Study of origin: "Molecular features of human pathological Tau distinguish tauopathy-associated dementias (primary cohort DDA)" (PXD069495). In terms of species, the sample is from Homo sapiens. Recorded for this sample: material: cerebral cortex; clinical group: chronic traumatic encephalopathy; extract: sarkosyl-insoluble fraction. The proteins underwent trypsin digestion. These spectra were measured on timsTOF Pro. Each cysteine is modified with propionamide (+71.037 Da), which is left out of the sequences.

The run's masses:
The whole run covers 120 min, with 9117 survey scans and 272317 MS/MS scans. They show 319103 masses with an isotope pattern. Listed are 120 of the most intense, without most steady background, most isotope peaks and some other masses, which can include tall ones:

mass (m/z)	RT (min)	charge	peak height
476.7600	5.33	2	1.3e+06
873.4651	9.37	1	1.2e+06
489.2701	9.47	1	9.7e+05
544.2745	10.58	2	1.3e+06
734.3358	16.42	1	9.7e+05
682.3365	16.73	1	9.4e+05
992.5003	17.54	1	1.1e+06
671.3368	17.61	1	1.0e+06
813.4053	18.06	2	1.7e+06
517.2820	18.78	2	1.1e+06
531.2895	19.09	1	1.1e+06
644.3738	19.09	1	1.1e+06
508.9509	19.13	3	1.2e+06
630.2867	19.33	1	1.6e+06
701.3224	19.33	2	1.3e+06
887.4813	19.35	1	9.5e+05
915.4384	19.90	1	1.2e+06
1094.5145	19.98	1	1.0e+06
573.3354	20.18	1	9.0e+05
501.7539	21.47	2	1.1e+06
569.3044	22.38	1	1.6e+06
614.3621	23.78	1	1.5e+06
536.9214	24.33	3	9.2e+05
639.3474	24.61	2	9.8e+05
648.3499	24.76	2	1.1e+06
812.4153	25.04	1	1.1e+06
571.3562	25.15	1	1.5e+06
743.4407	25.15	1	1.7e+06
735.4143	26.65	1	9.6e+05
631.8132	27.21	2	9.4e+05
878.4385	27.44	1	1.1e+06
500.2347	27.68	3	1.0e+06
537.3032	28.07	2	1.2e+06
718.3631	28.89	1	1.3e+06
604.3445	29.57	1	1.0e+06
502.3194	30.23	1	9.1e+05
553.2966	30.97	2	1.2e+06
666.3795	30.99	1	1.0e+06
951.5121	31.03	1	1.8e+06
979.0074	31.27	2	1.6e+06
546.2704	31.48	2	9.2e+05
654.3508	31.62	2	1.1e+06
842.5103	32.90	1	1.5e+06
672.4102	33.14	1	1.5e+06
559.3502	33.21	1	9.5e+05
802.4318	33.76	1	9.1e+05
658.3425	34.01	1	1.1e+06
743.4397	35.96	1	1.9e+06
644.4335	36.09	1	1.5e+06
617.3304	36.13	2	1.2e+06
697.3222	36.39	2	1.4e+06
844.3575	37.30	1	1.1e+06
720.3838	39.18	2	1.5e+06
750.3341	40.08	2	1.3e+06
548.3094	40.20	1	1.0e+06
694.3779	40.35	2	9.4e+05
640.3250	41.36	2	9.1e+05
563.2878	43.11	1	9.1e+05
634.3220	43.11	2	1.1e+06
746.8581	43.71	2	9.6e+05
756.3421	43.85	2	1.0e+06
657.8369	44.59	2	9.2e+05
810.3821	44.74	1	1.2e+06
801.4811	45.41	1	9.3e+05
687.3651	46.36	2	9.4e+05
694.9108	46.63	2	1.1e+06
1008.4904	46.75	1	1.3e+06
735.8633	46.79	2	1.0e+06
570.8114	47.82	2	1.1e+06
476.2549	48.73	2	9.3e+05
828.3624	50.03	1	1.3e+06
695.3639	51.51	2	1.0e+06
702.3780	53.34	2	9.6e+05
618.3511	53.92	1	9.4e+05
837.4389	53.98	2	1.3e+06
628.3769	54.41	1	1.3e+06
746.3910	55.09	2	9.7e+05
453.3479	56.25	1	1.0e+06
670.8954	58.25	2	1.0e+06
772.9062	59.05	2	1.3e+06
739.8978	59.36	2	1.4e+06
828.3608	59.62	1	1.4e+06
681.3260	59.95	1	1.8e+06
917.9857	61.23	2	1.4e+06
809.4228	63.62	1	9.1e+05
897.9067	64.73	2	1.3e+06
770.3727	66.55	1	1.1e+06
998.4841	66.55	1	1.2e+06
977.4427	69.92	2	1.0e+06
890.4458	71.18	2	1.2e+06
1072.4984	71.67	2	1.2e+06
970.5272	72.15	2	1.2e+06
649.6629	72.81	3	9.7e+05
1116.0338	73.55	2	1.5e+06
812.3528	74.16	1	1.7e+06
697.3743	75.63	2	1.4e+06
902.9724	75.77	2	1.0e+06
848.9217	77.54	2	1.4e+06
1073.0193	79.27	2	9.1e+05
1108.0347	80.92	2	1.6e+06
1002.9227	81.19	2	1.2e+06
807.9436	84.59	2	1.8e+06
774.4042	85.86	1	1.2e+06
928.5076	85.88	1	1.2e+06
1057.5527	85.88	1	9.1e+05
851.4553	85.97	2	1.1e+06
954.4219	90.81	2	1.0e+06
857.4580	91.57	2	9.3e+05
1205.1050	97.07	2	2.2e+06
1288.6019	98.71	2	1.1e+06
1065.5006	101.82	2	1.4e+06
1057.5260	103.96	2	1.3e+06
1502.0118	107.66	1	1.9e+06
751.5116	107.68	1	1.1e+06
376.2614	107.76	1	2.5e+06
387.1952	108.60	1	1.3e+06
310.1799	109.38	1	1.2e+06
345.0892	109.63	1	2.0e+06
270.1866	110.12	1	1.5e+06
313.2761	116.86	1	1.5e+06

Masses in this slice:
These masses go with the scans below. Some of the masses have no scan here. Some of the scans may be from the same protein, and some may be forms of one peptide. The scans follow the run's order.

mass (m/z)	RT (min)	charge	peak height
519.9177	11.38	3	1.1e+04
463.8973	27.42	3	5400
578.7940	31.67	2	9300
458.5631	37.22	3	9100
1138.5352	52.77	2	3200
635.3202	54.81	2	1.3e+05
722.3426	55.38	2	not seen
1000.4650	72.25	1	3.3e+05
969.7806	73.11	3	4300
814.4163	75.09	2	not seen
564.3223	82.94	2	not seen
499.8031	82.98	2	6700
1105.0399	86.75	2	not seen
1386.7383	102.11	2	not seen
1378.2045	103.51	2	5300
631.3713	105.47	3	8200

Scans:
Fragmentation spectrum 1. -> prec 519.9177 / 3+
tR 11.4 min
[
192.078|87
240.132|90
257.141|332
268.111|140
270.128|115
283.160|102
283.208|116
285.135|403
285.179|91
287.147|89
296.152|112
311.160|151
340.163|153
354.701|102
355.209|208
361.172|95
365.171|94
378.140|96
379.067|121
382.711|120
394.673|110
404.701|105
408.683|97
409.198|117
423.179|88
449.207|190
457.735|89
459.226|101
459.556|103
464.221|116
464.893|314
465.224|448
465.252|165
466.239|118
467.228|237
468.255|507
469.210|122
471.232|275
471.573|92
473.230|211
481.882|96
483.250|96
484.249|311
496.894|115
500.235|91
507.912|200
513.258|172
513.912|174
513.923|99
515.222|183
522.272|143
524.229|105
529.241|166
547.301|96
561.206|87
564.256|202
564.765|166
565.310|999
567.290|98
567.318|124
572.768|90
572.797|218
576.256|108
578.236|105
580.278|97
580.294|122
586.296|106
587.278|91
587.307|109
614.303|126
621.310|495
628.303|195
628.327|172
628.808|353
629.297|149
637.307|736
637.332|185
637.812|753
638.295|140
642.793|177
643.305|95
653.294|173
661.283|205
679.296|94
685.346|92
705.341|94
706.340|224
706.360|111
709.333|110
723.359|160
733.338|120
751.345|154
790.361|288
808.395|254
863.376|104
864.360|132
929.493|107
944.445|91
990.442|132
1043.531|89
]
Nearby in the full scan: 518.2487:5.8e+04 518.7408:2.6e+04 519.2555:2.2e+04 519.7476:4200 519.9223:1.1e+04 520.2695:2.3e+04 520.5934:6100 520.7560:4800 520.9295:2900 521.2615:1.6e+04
Hits:
- FHTEVHWHEAHK	confident
Source protein: Alpha-mannosidase 2C1 (MAN2C1, Q9NTJ4)
Fragment annotation: 355.209 is y3; 484.249 is y4; 621.310 is y5; 311.160 is y5^2; 944.445 is y7; 1043.531 is y8; 522.272 is y8^2; 637.307 is y10^2; 285.135 is b2; 515.222 is b4; 614.303 is b5; 751.345 is b6; 469.210 is b7^2; 466.239 is y4-H2O; 467.228 is y4-NH3; 790.361 is y6-NH3; 464.221 is y7-NH3^2; 513.258 is y8-H2O^2; 628.303 is y10-H2O^2; 733.338 is b6-H2O; 257.141 is a2; 586.296 is a5; 723.359 is a6; 513.912 is prec-H2O^3; 524.229 is int. WHEA; 637.812 is y10^2+i

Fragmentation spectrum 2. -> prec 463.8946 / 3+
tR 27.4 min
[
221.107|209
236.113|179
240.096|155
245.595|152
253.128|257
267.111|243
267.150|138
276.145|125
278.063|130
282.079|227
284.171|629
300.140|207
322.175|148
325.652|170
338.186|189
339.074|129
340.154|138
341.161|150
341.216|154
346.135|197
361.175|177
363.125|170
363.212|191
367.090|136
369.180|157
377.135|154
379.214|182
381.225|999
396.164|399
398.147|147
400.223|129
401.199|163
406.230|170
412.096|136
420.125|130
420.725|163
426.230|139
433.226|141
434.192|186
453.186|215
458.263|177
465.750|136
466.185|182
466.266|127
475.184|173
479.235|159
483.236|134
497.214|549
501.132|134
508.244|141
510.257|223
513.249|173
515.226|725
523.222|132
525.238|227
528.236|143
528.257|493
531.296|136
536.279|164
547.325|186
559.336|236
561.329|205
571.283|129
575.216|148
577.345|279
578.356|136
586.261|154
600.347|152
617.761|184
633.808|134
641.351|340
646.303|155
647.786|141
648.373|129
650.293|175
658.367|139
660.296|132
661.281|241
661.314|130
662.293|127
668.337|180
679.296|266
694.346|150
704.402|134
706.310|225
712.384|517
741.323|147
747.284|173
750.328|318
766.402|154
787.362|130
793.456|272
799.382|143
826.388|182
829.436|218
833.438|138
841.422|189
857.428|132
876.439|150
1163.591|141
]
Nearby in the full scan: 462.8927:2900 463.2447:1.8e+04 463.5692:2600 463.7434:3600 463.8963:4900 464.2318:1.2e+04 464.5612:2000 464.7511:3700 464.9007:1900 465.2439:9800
Hits:
- HEFTYALM[+15.9949]PHK	confident
Source protein: Alpha-mannosidase 2C1 (MAN2C1, Q9NTJ4)
Fragment annotation: 284.171 is y2; 381.225 is y3; 528.257 is y4; 641.351 is y5; 712.384 is y6; 267.111 is b2; 515.226 is b4; 267.150 is y2-NH3; 363.212 is y3-H2O; 577.345 is y5-CH4SO; 396.164 is b3-H2O; 497.214 is b4-H2O

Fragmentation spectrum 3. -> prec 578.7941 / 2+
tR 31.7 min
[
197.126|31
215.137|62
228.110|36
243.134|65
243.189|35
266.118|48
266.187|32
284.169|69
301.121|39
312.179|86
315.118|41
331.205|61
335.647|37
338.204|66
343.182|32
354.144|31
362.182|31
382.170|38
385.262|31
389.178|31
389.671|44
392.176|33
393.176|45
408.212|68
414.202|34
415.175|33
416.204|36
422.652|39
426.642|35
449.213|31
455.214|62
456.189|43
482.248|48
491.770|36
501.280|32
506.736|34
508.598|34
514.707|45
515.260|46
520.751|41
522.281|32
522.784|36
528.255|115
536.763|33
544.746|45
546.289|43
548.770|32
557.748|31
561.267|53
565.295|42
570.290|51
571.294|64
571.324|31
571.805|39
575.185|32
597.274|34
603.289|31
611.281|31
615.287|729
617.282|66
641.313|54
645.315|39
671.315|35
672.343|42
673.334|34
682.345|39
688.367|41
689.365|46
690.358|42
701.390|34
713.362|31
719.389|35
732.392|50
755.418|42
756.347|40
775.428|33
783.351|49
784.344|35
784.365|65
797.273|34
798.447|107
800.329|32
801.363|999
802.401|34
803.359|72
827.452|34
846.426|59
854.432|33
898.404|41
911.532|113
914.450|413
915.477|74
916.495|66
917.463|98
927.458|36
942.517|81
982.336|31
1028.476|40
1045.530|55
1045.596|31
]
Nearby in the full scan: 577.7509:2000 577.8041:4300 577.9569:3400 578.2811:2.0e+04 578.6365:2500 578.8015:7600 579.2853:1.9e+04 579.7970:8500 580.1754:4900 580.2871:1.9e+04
Hits:
- ELLWSSEHR	confident
Source protein: PEX5-related protein (PEX5L, Q8IYB4)
Fragment annotation: 312.179 is y2; 528.255 is y4; 615.287 is y5; 801.363 is y6; 914.450 is y7; 243.134 is b2; 597.274 is y5-H2O; 783.351 is y6-H2O; 784.344 is y6-NH3; 449.213 is y7-NH3^2; 338.204 is b3-H2O; 215.137 is a2; 354.144 is int. SEH

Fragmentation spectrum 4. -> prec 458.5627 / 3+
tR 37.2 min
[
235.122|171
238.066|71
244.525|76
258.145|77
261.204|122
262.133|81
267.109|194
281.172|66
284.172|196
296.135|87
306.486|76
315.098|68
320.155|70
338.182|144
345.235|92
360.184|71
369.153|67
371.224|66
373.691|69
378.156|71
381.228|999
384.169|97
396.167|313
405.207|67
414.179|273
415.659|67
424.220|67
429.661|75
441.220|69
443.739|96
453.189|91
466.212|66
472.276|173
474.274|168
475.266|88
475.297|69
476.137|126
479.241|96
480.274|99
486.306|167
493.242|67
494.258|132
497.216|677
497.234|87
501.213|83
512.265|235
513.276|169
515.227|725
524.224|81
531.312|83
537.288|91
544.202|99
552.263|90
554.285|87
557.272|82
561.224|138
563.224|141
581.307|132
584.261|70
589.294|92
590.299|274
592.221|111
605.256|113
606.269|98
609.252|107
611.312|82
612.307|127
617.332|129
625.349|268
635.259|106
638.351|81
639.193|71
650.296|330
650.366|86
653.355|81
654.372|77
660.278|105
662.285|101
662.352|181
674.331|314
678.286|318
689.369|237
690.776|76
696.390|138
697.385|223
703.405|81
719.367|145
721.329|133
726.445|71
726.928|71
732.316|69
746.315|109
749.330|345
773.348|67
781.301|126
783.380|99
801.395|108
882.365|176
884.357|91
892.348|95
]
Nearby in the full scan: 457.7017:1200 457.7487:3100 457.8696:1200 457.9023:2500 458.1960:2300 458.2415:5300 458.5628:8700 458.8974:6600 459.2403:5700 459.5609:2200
Against scan 2, the neutral mass is about 16.00 Da lighter. Recurring here: that scan's b2, b4, y2 and y3. Shifted by that mass: scan 2's y4 to 512.265, y5 to 625.349, y6 to 696.390.
Hits:
- HEFTYALMPHK	confident
Source protein: Alpha-mannosidase 2C1 (MAN2C1, Q9NTJ4)
Fragment annotation: 284.172 is y2; 381.228 is y3; 512.265 is y4; 625.349 is y5; 696.390 is y6; 554.285 is y9^2; 267.109 is b2; 414.179 is b3; 515.227 is b4; 678.286 is b5; 749.330 is b6; 497.234 is b8^2; 494.258 is y4-H2O; 396.167 is b3-H2O; 497.216 is b4-H2O; 660.278 is b5-H2O; 650.296 is a5; 721.329 is a6

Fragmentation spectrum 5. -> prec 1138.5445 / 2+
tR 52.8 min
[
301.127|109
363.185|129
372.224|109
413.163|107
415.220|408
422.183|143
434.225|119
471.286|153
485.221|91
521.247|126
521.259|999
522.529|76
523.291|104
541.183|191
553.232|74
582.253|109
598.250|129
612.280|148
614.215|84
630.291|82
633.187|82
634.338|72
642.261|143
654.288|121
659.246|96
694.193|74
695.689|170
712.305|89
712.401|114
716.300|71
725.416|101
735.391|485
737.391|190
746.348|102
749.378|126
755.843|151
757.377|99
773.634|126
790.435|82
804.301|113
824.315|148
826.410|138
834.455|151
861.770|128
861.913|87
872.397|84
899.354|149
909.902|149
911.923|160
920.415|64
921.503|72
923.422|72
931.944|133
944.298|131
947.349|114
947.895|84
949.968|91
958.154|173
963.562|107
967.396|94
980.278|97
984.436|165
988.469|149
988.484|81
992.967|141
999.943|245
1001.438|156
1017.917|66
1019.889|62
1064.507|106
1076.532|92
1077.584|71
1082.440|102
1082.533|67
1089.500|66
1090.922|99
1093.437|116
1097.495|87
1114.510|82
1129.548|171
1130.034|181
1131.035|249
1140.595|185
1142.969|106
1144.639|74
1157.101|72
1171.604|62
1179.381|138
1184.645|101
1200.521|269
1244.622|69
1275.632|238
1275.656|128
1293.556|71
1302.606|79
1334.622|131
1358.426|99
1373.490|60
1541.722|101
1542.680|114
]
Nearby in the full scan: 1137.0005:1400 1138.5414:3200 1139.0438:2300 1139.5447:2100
Hits:
- NWISENQEAQNQVTISASEK	confident
Source protein: PEX5-related protein (PEX5L, Q8IYB4)
Fragment annotation: 363.185 is y3; 434.225 is y4; 521.259 is y5; 634.338 is y6; 735.391 is y7; 834.455 is y8; 1275.656 is y12; 931.944 is y17^2; 988.484 is y18^2; 301.127 is b2; 630.291 is b5; 872.397 is b7; 1001.438 is b8; 1200.521 is b10; 1541.722 is b13; 923.422 is y17-NH3^2; 612.280 is b5-H2O; 1129.548 is prec-H2O^2; 1130.034 is prec-NH3^2

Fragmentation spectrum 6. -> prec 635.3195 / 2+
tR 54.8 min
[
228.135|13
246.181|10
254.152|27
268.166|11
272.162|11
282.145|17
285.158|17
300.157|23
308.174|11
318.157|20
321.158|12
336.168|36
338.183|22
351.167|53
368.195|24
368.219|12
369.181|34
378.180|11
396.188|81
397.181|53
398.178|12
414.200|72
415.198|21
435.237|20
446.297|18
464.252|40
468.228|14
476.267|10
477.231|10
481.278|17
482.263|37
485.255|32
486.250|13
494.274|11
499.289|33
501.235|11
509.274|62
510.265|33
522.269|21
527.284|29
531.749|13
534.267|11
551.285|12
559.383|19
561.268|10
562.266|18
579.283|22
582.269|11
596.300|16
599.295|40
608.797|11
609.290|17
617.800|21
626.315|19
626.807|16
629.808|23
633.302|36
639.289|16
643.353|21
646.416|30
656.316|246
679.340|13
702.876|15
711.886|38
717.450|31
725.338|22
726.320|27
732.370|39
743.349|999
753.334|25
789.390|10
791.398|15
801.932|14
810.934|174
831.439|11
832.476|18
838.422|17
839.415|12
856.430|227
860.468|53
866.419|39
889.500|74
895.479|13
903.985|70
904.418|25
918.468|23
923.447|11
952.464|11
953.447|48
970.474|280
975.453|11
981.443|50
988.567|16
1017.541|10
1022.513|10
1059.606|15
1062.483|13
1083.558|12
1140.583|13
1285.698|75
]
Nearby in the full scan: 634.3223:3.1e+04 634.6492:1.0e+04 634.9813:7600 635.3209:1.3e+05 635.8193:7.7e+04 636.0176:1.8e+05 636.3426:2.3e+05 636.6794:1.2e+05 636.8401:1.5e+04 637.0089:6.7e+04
Hits:
- EGINISGNFYR	confident
Source protein: Large ribosomal subunit protein uL13 (RPL13A, P40429)
Fragment annotation: 338.183 is y2; 485.255 is y3; 599.295 is y4; 656.316 is y5; 743.349 is y6; 856.430 is y7; 970.474 is y8; 1083.558 is y9; 1140.583 is y10; 300.157 is b3; 414.200 is b4; 527.284 is b5; 321.158 is y2-NH3; 468.228 is y3-NH3; 582.269 is y4-NH3; 639.289 is y5-NH3; 725.338 is y6-H2O; 726.320 is y6-NH3; 838.422 is y7-H2O; 952.464 is y8-H2O; 953.447 is y8-NH3; 477.231 is y8-NH3^2; 282.145 is b3-H2O; 396.188 is b4-H2O; 509.274 is b5-H2O; 596.300 is b6-H2O; 272.162 is a3; 499.289 is a5; 626.315 is prec-H2O^2; 626.807 is prec-NH3^2; 228.135 is int. IN; 285.158 is int. GIN

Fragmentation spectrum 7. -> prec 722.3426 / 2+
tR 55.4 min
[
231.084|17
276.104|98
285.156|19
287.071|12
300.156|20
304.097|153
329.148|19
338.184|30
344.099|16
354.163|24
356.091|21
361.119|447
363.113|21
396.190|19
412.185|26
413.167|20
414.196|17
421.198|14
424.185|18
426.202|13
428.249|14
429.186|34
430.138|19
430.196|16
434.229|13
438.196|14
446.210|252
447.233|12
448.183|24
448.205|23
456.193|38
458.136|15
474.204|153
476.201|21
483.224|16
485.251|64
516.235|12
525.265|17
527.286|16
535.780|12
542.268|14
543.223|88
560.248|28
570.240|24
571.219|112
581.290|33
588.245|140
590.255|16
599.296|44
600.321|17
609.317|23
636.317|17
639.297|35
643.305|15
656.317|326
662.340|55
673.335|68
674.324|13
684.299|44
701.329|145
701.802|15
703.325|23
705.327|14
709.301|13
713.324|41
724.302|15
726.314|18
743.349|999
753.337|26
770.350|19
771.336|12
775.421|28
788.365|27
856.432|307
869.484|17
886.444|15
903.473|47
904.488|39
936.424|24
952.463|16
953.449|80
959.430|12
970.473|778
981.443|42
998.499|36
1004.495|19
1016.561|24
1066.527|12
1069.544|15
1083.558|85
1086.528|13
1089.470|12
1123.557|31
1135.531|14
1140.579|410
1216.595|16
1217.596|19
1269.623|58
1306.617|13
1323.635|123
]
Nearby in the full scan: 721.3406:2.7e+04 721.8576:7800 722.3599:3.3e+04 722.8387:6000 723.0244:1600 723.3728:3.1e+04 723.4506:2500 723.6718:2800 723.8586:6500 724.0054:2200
Against scan 6, the neutral mass is about 174.05 Da heavier. Shared peaks include scan 6's y3, y4, y5, y6, y7, y8, y9 and y10. Shifted by that mass: that scan's b3 to 474.204 (b4 here), b4 to 588.245 (b5 here), b5 to 701.329 (b6 here).
Hits:
- CEGINISGNFYR	confident
Source protein: Large ribosomal subunit protein uL13 (RPL13A, P40429)
Fragment annotation: 338.184 is y2; 485.251 is y3; 599.296 is y4; 656.317 is y5; 743.349 is y6; 856.432 is y7; 970.473 is y8; 1083.558 is y9; 1140.579 is y10; 1269.623 is y11; 304.097 is b2; 361.119 is b3; 474.204 is b4; 588.245 is b5; 701.329 is b6; 788.365 is b7; 959.430 is b9; 639.297 is y5-NH3; 726.314 is y6-NH3; 952.463 is y8-H2O; 953.449 is y8-NH3; 1066.527 is y9-NH3; 1123.557 is y10-NH3; 456.193 is b4-H2O; 570.240 is b5-H2O; 571.219 is b5-NH3; 684.299 is b6-NH3; 770.350 is b7-H2O; 771.336 is b7-NH3; 1089.470 is b10-NH3; 276.104 is a2; 446.210 is a4; 560.248 is a5; 673.335 is a6; 713.324 is prec-H2O^2; 285.156 is int. GIN; 300.156 is int. EGI; 414.196 is int. EGIN; 428.249 is int. INIS

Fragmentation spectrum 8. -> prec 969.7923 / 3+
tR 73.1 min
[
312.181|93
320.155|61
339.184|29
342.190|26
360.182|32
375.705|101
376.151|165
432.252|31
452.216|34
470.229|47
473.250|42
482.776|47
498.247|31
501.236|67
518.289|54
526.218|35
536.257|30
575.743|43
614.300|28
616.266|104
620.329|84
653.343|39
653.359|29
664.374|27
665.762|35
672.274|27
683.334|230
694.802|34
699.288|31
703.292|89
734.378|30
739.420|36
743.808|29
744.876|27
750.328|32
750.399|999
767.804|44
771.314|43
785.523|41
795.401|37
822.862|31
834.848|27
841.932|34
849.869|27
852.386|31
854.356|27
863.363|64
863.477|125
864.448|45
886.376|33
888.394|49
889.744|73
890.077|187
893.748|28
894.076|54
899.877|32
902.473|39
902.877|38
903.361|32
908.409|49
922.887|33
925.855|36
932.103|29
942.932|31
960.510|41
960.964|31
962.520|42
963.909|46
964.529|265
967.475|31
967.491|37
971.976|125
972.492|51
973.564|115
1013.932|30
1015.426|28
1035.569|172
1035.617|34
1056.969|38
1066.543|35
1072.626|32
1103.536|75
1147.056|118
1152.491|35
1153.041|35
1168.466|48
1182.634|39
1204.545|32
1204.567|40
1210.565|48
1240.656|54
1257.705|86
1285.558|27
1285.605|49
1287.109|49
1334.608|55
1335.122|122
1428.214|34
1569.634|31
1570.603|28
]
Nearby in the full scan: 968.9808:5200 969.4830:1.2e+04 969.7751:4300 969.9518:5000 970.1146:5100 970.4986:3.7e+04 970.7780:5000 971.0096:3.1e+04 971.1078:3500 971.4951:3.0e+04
Hits:
- DELKSEPGSNCDNSELPGTLHNSHKK	possible
Source protein: CASP8-associated protein 2 (CASP8AP2, Q9UKL3), if the peptide is right
Fragment annotation: 750.399 is y6; 375.705 is y6^2; 863.477 is y7; 432.252 is y7^2; 964.529 is y8; 482.776 is y8^2; 1103.536 is y20^2; 616.266 is b11^2; 886.376 is b16-H2O^2; 963.909 is b18-NH3^2; 1013.932 is b19-H2O^2

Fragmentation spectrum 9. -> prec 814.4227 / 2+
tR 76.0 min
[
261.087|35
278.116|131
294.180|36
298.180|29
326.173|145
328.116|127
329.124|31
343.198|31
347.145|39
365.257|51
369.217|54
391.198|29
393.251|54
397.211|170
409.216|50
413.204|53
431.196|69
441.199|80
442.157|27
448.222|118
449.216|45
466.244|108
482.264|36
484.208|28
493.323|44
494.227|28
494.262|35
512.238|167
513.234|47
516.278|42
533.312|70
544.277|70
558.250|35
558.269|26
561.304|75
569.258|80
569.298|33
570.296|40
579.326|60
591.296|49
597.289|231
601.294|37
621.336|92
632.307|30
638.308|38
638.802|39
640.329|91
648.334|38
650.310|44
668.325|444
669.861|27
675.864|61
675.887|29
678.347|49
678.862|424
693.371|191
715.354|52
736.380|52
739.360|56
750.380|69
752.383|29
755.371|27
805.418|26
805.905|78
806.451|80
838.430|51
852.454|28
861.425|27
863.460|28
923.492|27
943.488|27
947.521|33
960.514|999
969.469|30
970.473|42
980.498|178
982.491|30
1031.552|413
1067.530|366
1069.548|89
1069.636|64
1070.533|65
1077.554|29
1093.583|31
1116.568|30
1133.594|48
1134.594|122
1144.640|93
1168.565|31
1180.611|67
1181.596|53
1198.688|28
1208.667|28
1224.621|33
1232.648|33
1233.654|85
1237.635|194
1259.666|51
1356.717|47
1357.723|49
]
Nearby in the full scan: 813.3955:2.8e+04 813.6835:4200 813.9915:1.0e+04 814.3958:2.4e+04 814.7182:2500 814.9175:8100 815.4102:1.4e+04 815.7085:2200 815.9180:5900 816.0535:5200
Hits:
- YNLGISCINLGAYR	confident
Source protein: PEX5-related protein (PEX5L, Q8IYB4)
Fragment annotation: 409.216 is y3; 466.244 is y4; 579.326 is y5; 693.371 is y6; 806.451 is y7; 980.498 is y8; 1067.530 is y9; 1180.611 is y10; 1237.635 is y11; 675.864 is y12^2; 278.116 is b2; 391.198 is b3; 448.222 is b4; 561.304 is b5; 648.334 is b6; 449.216 is y4-NH3; 261.087 is b2-NH3; 431.196 is b4-NH3; 544.277 is b5-NH3; 533.312 is a5; 805.418 is prec-H2O^2; 805.905 is prec-NH3^2

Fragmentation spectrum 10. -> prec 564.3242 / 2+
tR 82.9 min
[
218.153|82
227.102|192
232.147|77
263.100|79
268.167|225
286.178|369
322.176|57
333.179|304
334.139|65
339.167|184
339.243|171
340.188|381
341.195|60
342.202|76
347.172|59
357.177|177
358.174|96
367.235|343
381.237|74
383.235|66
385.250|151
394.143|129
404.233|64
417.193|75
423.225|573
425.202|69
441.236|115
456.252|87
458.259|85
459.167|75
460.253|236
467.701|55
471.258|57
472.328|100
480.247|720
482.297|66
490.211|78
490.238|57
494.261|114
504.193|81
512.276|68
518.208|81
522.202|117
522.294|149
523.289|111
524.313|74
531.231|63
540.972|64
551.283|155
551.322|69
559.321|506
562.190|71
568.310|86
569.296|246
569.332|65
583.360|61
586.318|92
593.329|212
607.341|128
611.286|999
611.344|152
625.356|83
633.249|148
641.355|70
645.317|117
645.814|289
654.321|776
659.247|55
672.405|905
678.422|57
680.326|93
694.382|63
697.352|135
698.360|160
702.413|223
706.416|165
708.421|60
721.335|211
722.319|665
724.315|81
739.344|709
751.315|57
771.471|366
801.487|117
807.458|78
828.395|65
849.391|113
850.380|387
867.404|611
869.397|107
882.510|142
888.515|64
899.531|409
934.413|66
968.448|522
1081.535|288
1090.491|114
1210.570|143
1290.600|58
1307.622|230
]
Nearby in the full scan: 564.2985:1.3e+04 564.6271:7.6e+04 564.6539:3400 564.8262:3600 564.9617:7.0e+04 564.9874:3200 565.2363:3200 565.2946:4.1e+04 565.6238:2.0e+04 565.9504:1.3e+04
Hits:
- EVQVLVLDGR	confident
Source protein: Large ribosomal subunit protein uL13 (RPL13A, P40429)
Fragment annotation: 347.172 is y3; 460.253 is y4; 559.321 is y5; 672.405 is y6; 771.471 is y7; 899.531 is y8; 357.177 is b3; 456.252 is b4; 569.332 is b5; 882.510 is y8-NH3; 339.167 is b3-H2O; 551.322 is b5-H2O

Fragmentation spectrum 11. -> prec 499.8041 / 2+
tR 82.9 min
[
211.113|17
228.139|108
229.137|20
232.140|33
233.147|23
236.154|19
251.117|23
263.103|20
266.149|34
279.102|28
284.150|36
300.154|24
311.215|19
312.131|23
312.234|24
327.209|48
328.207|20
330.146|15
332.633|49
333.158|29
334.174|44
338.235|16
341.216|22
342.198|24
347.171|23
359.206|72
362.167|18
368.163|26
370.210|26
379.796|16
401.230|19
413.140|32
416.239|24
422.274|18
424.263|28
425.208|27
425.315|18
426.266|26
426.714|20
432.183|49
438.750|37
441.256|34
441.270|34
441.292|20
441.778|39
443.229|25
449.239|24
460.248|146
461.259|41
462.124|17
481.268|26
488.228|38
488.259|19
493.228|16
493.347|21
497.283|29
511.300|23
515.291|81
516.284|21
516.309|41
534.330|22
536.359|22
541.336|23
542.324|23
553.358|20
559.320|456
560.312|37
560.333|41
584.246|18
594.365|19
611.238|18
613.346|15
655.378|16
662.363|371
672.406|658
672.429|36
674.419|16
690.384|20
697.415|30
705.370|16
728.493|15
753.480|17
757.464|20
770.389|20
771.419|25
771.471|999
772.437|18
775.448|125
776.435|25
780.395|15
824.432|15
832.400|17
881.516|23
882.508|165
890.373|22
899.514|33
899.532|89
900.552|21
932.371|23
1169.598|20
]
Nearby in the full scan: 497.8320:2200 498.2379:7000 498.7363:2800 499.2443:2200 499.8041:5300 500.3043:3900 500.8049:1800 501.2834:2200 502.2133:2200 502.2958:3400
Compared with scan 10, the neutral mass is about 129.04 Da lighter. Recurring here: that scan's y3, y4, y5, y6, y7 and y8. Shifted by that mass: that scan's b4 to 327.209 (b3 here).
Hits:
- VQVLVLDGR	confident
Source protein: Large ribosomal subunit protein uL13 (RPL13A, P40429)
Fragment annotation: 232.140 is y2; 347.171 is y3; 460.248 is y4; 559.320 is y5; 672.406 is y6; 771.471 is y7; 899.532 is y8; 327.209 is b3; 330.146 is y3-NH3; 443.229 is y4-NH3; 655.378 is y6-NH3; 881.516 is y8-H2O; 882.508 is y8-NH3; 441.270 is y8-H2O^2; 422.274 is b4-H2O; 341.216 is int. QVL; 425.315 is int. VLVL

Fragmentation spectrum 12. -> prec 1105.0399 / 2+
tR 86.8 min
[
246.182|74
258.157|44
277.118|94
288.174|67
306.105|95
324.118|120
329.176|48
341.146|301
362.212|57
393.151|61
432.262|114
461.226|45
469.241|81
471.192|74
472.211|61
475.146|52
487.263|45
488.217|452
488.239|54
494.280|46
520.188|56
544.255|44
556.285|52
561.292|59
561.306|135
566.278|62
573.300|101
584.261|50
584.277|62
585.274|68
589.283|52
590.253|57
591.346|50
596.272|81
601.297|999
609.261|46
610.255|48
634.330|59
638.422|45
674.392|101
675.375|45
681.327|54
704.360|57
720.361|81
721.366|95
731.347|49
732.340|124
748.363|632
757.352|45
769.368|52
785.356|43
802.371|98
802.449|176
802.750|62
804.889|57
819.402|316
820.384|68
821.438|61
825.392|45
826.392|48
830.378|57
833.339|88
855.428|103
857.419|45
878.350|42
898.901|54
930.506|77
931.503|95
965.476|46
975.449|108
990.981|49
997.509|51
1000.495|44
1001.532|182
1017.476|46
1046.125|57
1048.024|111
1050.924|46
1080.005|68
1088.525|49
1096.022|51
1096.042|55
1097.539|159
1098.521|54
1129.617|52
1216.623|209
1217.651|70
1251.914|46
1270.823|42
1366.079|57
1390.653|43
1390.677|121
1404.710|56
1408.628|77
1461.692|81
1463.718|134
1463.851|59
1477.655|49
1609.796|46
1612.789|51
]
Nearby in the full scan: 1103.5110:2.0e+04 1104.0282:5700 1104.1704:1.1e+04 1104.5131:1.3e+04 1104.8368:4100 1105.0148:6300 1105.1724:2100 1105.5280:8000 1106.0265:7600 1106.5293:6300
Hits:
- NPEFIFACSQAQQLEWVK	confident
Source protein: Alpha-mannosidase 2C1 (MAN2C1, Q9NTJ4)
Fragment annotation: 246.182 is y2; 432.262 is y3; 561.306 is y4; 674.392 is y5; 802.449 is y6; 930.506 is y7; 1001.532 is y8; 1129.617 is y9; 1216.623 is y10; 1390.677 is y11; 1461.692 is y12; 804.889 is y13^2; 1048.024 is y17^2; 341.146 is b3; 488.217 is b4; 601.297 is b5; 748.363 is b6; 819.402 is b7; 990.981 is y16-NH3^2; 324.118 is b3-NH3; 471.192 is b4-NH3; 584.277 is b5-NH3; 731.347 is b6-NH3; 802.371 is b7-NH3; 975.449 is b8-H2O; 573.300 is a5; 1096.042 is prec-H2O^2; 277.118 is int. EF

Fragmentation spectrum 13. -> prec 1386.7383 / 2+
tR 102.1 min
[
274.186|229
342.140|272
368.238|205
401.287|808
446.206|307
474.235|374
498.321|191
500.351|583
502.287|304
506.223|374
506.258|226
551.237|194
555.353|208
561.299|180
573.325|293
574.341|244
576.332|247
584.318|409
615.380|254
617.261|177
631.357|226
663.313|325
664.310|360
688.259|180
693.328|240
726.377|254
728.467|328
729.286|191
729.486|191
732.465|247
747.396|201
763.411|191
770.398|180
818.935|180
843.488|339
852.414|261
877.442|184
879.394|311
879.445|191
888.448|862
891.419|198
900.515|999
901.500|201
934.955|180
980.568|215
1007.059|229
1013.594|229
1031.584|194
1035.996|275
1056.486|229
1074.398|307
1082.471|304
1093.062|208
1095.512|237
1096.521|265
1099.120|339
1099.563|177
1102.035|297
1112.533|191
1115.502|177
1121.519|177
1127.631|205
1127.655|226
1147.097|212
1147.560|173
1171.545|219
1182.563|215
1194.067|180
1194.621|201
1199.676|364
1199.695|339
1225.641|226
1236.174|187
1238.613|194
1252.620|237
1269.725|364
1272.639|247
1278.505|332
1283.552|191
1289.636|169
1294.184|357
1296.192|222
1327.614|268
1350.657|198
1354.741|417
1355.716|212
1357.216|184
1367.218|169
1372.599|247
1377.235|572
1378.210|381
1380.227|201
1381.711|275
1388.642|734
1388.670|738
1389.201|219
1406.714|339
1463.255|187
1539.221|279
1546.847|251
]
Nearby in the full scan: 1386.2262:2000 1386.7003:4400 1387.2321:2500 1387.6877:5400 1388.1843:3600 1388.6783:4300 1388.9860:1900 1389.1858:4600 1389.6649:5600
Hits:
- IALSLM[+15.9949]DQPELFQAANLGDLDVLLR at M+1	probable
- IALSLM[+15.9949]DQPELFQ[+0.9840]AANLGDLDVLLR	unlikely
The extra dalton could be deamidation or an isotope peak.
Source protein: PEX5-related protein (PEX5L, Q8IYB4)
Fragment annotation for the leading candidate: 401.287 is y3; 500.351 is y4; 615.380 is y5; 728.467 is y6; 843.488 is y7; 900.515 is y8; 1013.594 is y9; 1127.631 is y10; 1269.725 is y12; 1294.184 is y23^2; 498.321 is b5; 888.448 is b8; 1096.521 is b10-H2O; 1377.235 is prec-H2O^2

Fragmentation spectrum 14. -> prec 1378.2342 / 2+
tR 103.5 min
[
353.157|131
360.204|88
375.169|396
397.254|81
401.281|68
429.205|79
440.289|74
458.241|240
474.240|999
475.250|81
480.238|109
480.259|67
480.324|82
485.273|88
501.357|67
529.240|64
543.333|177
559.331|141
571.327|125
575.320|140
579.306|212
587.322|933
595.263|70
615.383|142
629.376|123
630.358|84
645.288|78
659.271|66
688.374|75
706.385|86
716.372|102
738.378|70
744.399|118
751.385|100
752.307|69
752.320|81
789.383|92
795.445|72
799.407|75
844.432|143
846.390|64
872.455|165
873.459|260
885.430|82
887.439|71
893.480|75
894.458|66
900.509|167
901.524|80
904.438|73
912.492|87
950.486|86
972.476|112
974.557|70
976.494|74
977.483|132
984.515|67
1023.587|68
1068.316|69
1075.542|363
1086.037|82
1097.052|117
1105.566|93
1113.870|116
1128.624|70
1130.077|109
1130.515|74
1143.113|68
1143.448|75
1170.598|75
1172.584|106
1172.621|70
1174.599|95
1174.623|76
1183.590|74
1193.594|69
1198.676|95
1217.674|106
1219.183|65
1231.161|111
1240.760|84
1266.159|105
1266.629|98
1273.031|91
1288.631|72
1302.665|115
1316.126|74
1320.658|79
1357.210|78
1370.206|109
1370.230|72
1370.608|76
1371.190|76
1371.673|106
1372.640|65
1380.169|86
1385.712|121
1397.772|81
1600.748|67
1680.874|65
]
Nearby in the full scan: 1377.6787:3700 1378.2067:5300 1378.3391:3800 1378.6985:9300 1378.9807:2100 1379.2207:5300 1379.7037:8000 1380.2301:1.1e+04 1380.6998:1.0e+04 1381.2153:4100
Hits:
- IALSLMDQPELFQAANLGDLDVLLR	probable
Source protein: PEX5-related protein (PEX5L, Q8IYB4)
Fragment annotation: 401.281 is y3; 615.383 is y5; 900.509 is y8; 1198.676 is y11; 1397.772 is y13; 629.376 is b6; 744.399 is b7; 872.455 is b8; 480.324 is b5-H2O

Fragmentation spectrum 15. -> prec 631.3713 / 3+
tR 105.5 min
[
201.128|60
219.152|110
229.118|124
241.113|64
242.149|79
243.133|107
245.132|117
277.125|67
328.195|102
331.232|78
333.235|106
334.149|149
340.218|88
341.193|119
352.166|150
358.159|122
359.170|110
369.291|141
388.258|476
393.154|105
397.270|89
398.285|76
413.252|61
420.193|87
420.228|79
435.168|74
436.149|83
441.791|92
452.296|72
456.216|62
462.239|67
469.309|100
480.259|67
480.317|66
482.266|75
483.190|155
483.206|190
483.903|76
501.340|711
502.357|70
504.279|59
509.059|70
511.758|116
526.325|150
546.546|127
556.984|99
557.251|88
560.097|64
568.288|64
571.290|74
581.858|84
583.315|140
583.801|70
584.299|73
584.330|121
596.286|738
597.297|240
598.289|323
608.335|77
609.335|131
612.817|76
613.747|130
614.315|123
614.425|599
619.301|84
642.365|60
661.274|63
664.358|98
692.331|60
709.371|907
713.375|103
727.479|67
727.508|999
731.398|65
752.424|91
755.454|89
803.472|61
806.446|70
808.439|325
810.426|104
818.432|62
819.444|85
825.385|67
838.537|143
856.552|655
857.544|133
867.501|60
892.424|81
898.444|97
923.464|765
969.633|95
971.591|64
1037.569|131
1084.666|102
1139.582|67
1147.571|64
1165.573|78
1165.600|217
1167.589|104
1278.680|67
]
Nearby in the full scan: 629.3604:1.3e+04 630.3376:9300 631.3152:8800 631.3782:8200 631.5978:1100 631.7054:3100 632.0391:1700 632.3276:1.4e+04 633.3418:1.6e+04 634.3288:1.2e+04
Hits:
- DVHMLLVDLELLLGIAK	confident
Source protein: Alpha-mannosidase 2C1 (MAN2C1, Q9NTJ4)
Fragment annotation: 331.232 is y3; 388.258 is y4; 501.340 is y5; 614.425 is y6; 727.508 is y7; 856.552 is y8; 969.633 is y9; 1084.666 is y10; 352.166 is b3; 483.206 is b4; 596.286 is b5; 709.371 is b6; 808.439 is b7; 923.464 is b8; 462.239 is b8^2; 1165.600 is b10; 1278.680 is b11; 838.537 is y8-H2O; 334.149 is b3-H2O; 1147.571 is b10-H2O; 568.288 is a5; 229.118 is int. DL; 242.149 is int. GIA; 243.133 is int. LE; 245.132 is int. ML; 358.159 is int. DLE

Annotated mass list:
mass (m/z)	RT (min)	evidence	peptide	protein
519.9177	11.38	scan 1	FHTEVHWHEAHK	MAN2C1
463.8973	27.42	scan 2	HEFTYALM[+15.9949]PHK	MAN2C1
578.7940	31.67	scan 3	ELLWSSEHR	PEX5L
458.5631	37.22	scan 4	HEFTYALMPHK	MAN2C1
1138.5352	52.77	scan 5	NWISENQEAQNQVTISASEK	PEX5L
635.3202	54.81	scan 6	EGINISGNFYR	RPL13A
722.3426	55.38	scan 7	CEGINISGNFYR	RPL13A
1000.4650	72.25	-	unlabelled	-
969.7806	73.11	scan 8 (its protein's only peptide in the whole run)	DELKSEPGSNCDNSELPGTLHNSHKK (uncertain)	CASP8AP2, if the peptide is right (rests on one peptide)
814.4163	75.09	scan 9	YNLGISCINLGAYR	PEX5L
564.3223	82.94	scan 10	EVQVLVLDGR	RPL13A
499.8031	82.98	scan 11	VQVLVLDGR	RPL13A
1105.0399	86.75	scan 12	NPEFIFACSQAQQLEWVK	MAN2C1
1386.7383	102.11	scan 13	IALSLM[+15.9949]DQPELFQAANLGDLDVLLR at M+1	PEX5L
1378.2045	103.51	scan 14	IALSLMDQPELFQAANLGDLDVLLR	PEX5L
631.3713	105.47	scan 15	DVHMLLVDLELLLGIAK	MAN2C1

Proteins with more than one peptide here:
- Scans 1, 2, 4, 12 and 15: 4 peptides of Alpha-mannosidase 2C1 (MAN2C1, Q9NTJ4). These scans cover residues 184-200, 290-307, 798-809 and 902-912 of its 1040 residues.
- Scans 3, 5, 9, 13 and 14: 4 peptides of PEX5-related protein (PEX5L, Q8IYB4). These scans cover residues 207-215, 294-313, 546-559 and 596-620 of its 626 residues.
- Scans 6, 7, 10 and 11: 4 peptides of Large ribosomal subunit protein uL13 (RPL13A, P40429). These scans cover residues 3-12 and 38-49 of its 203 residues.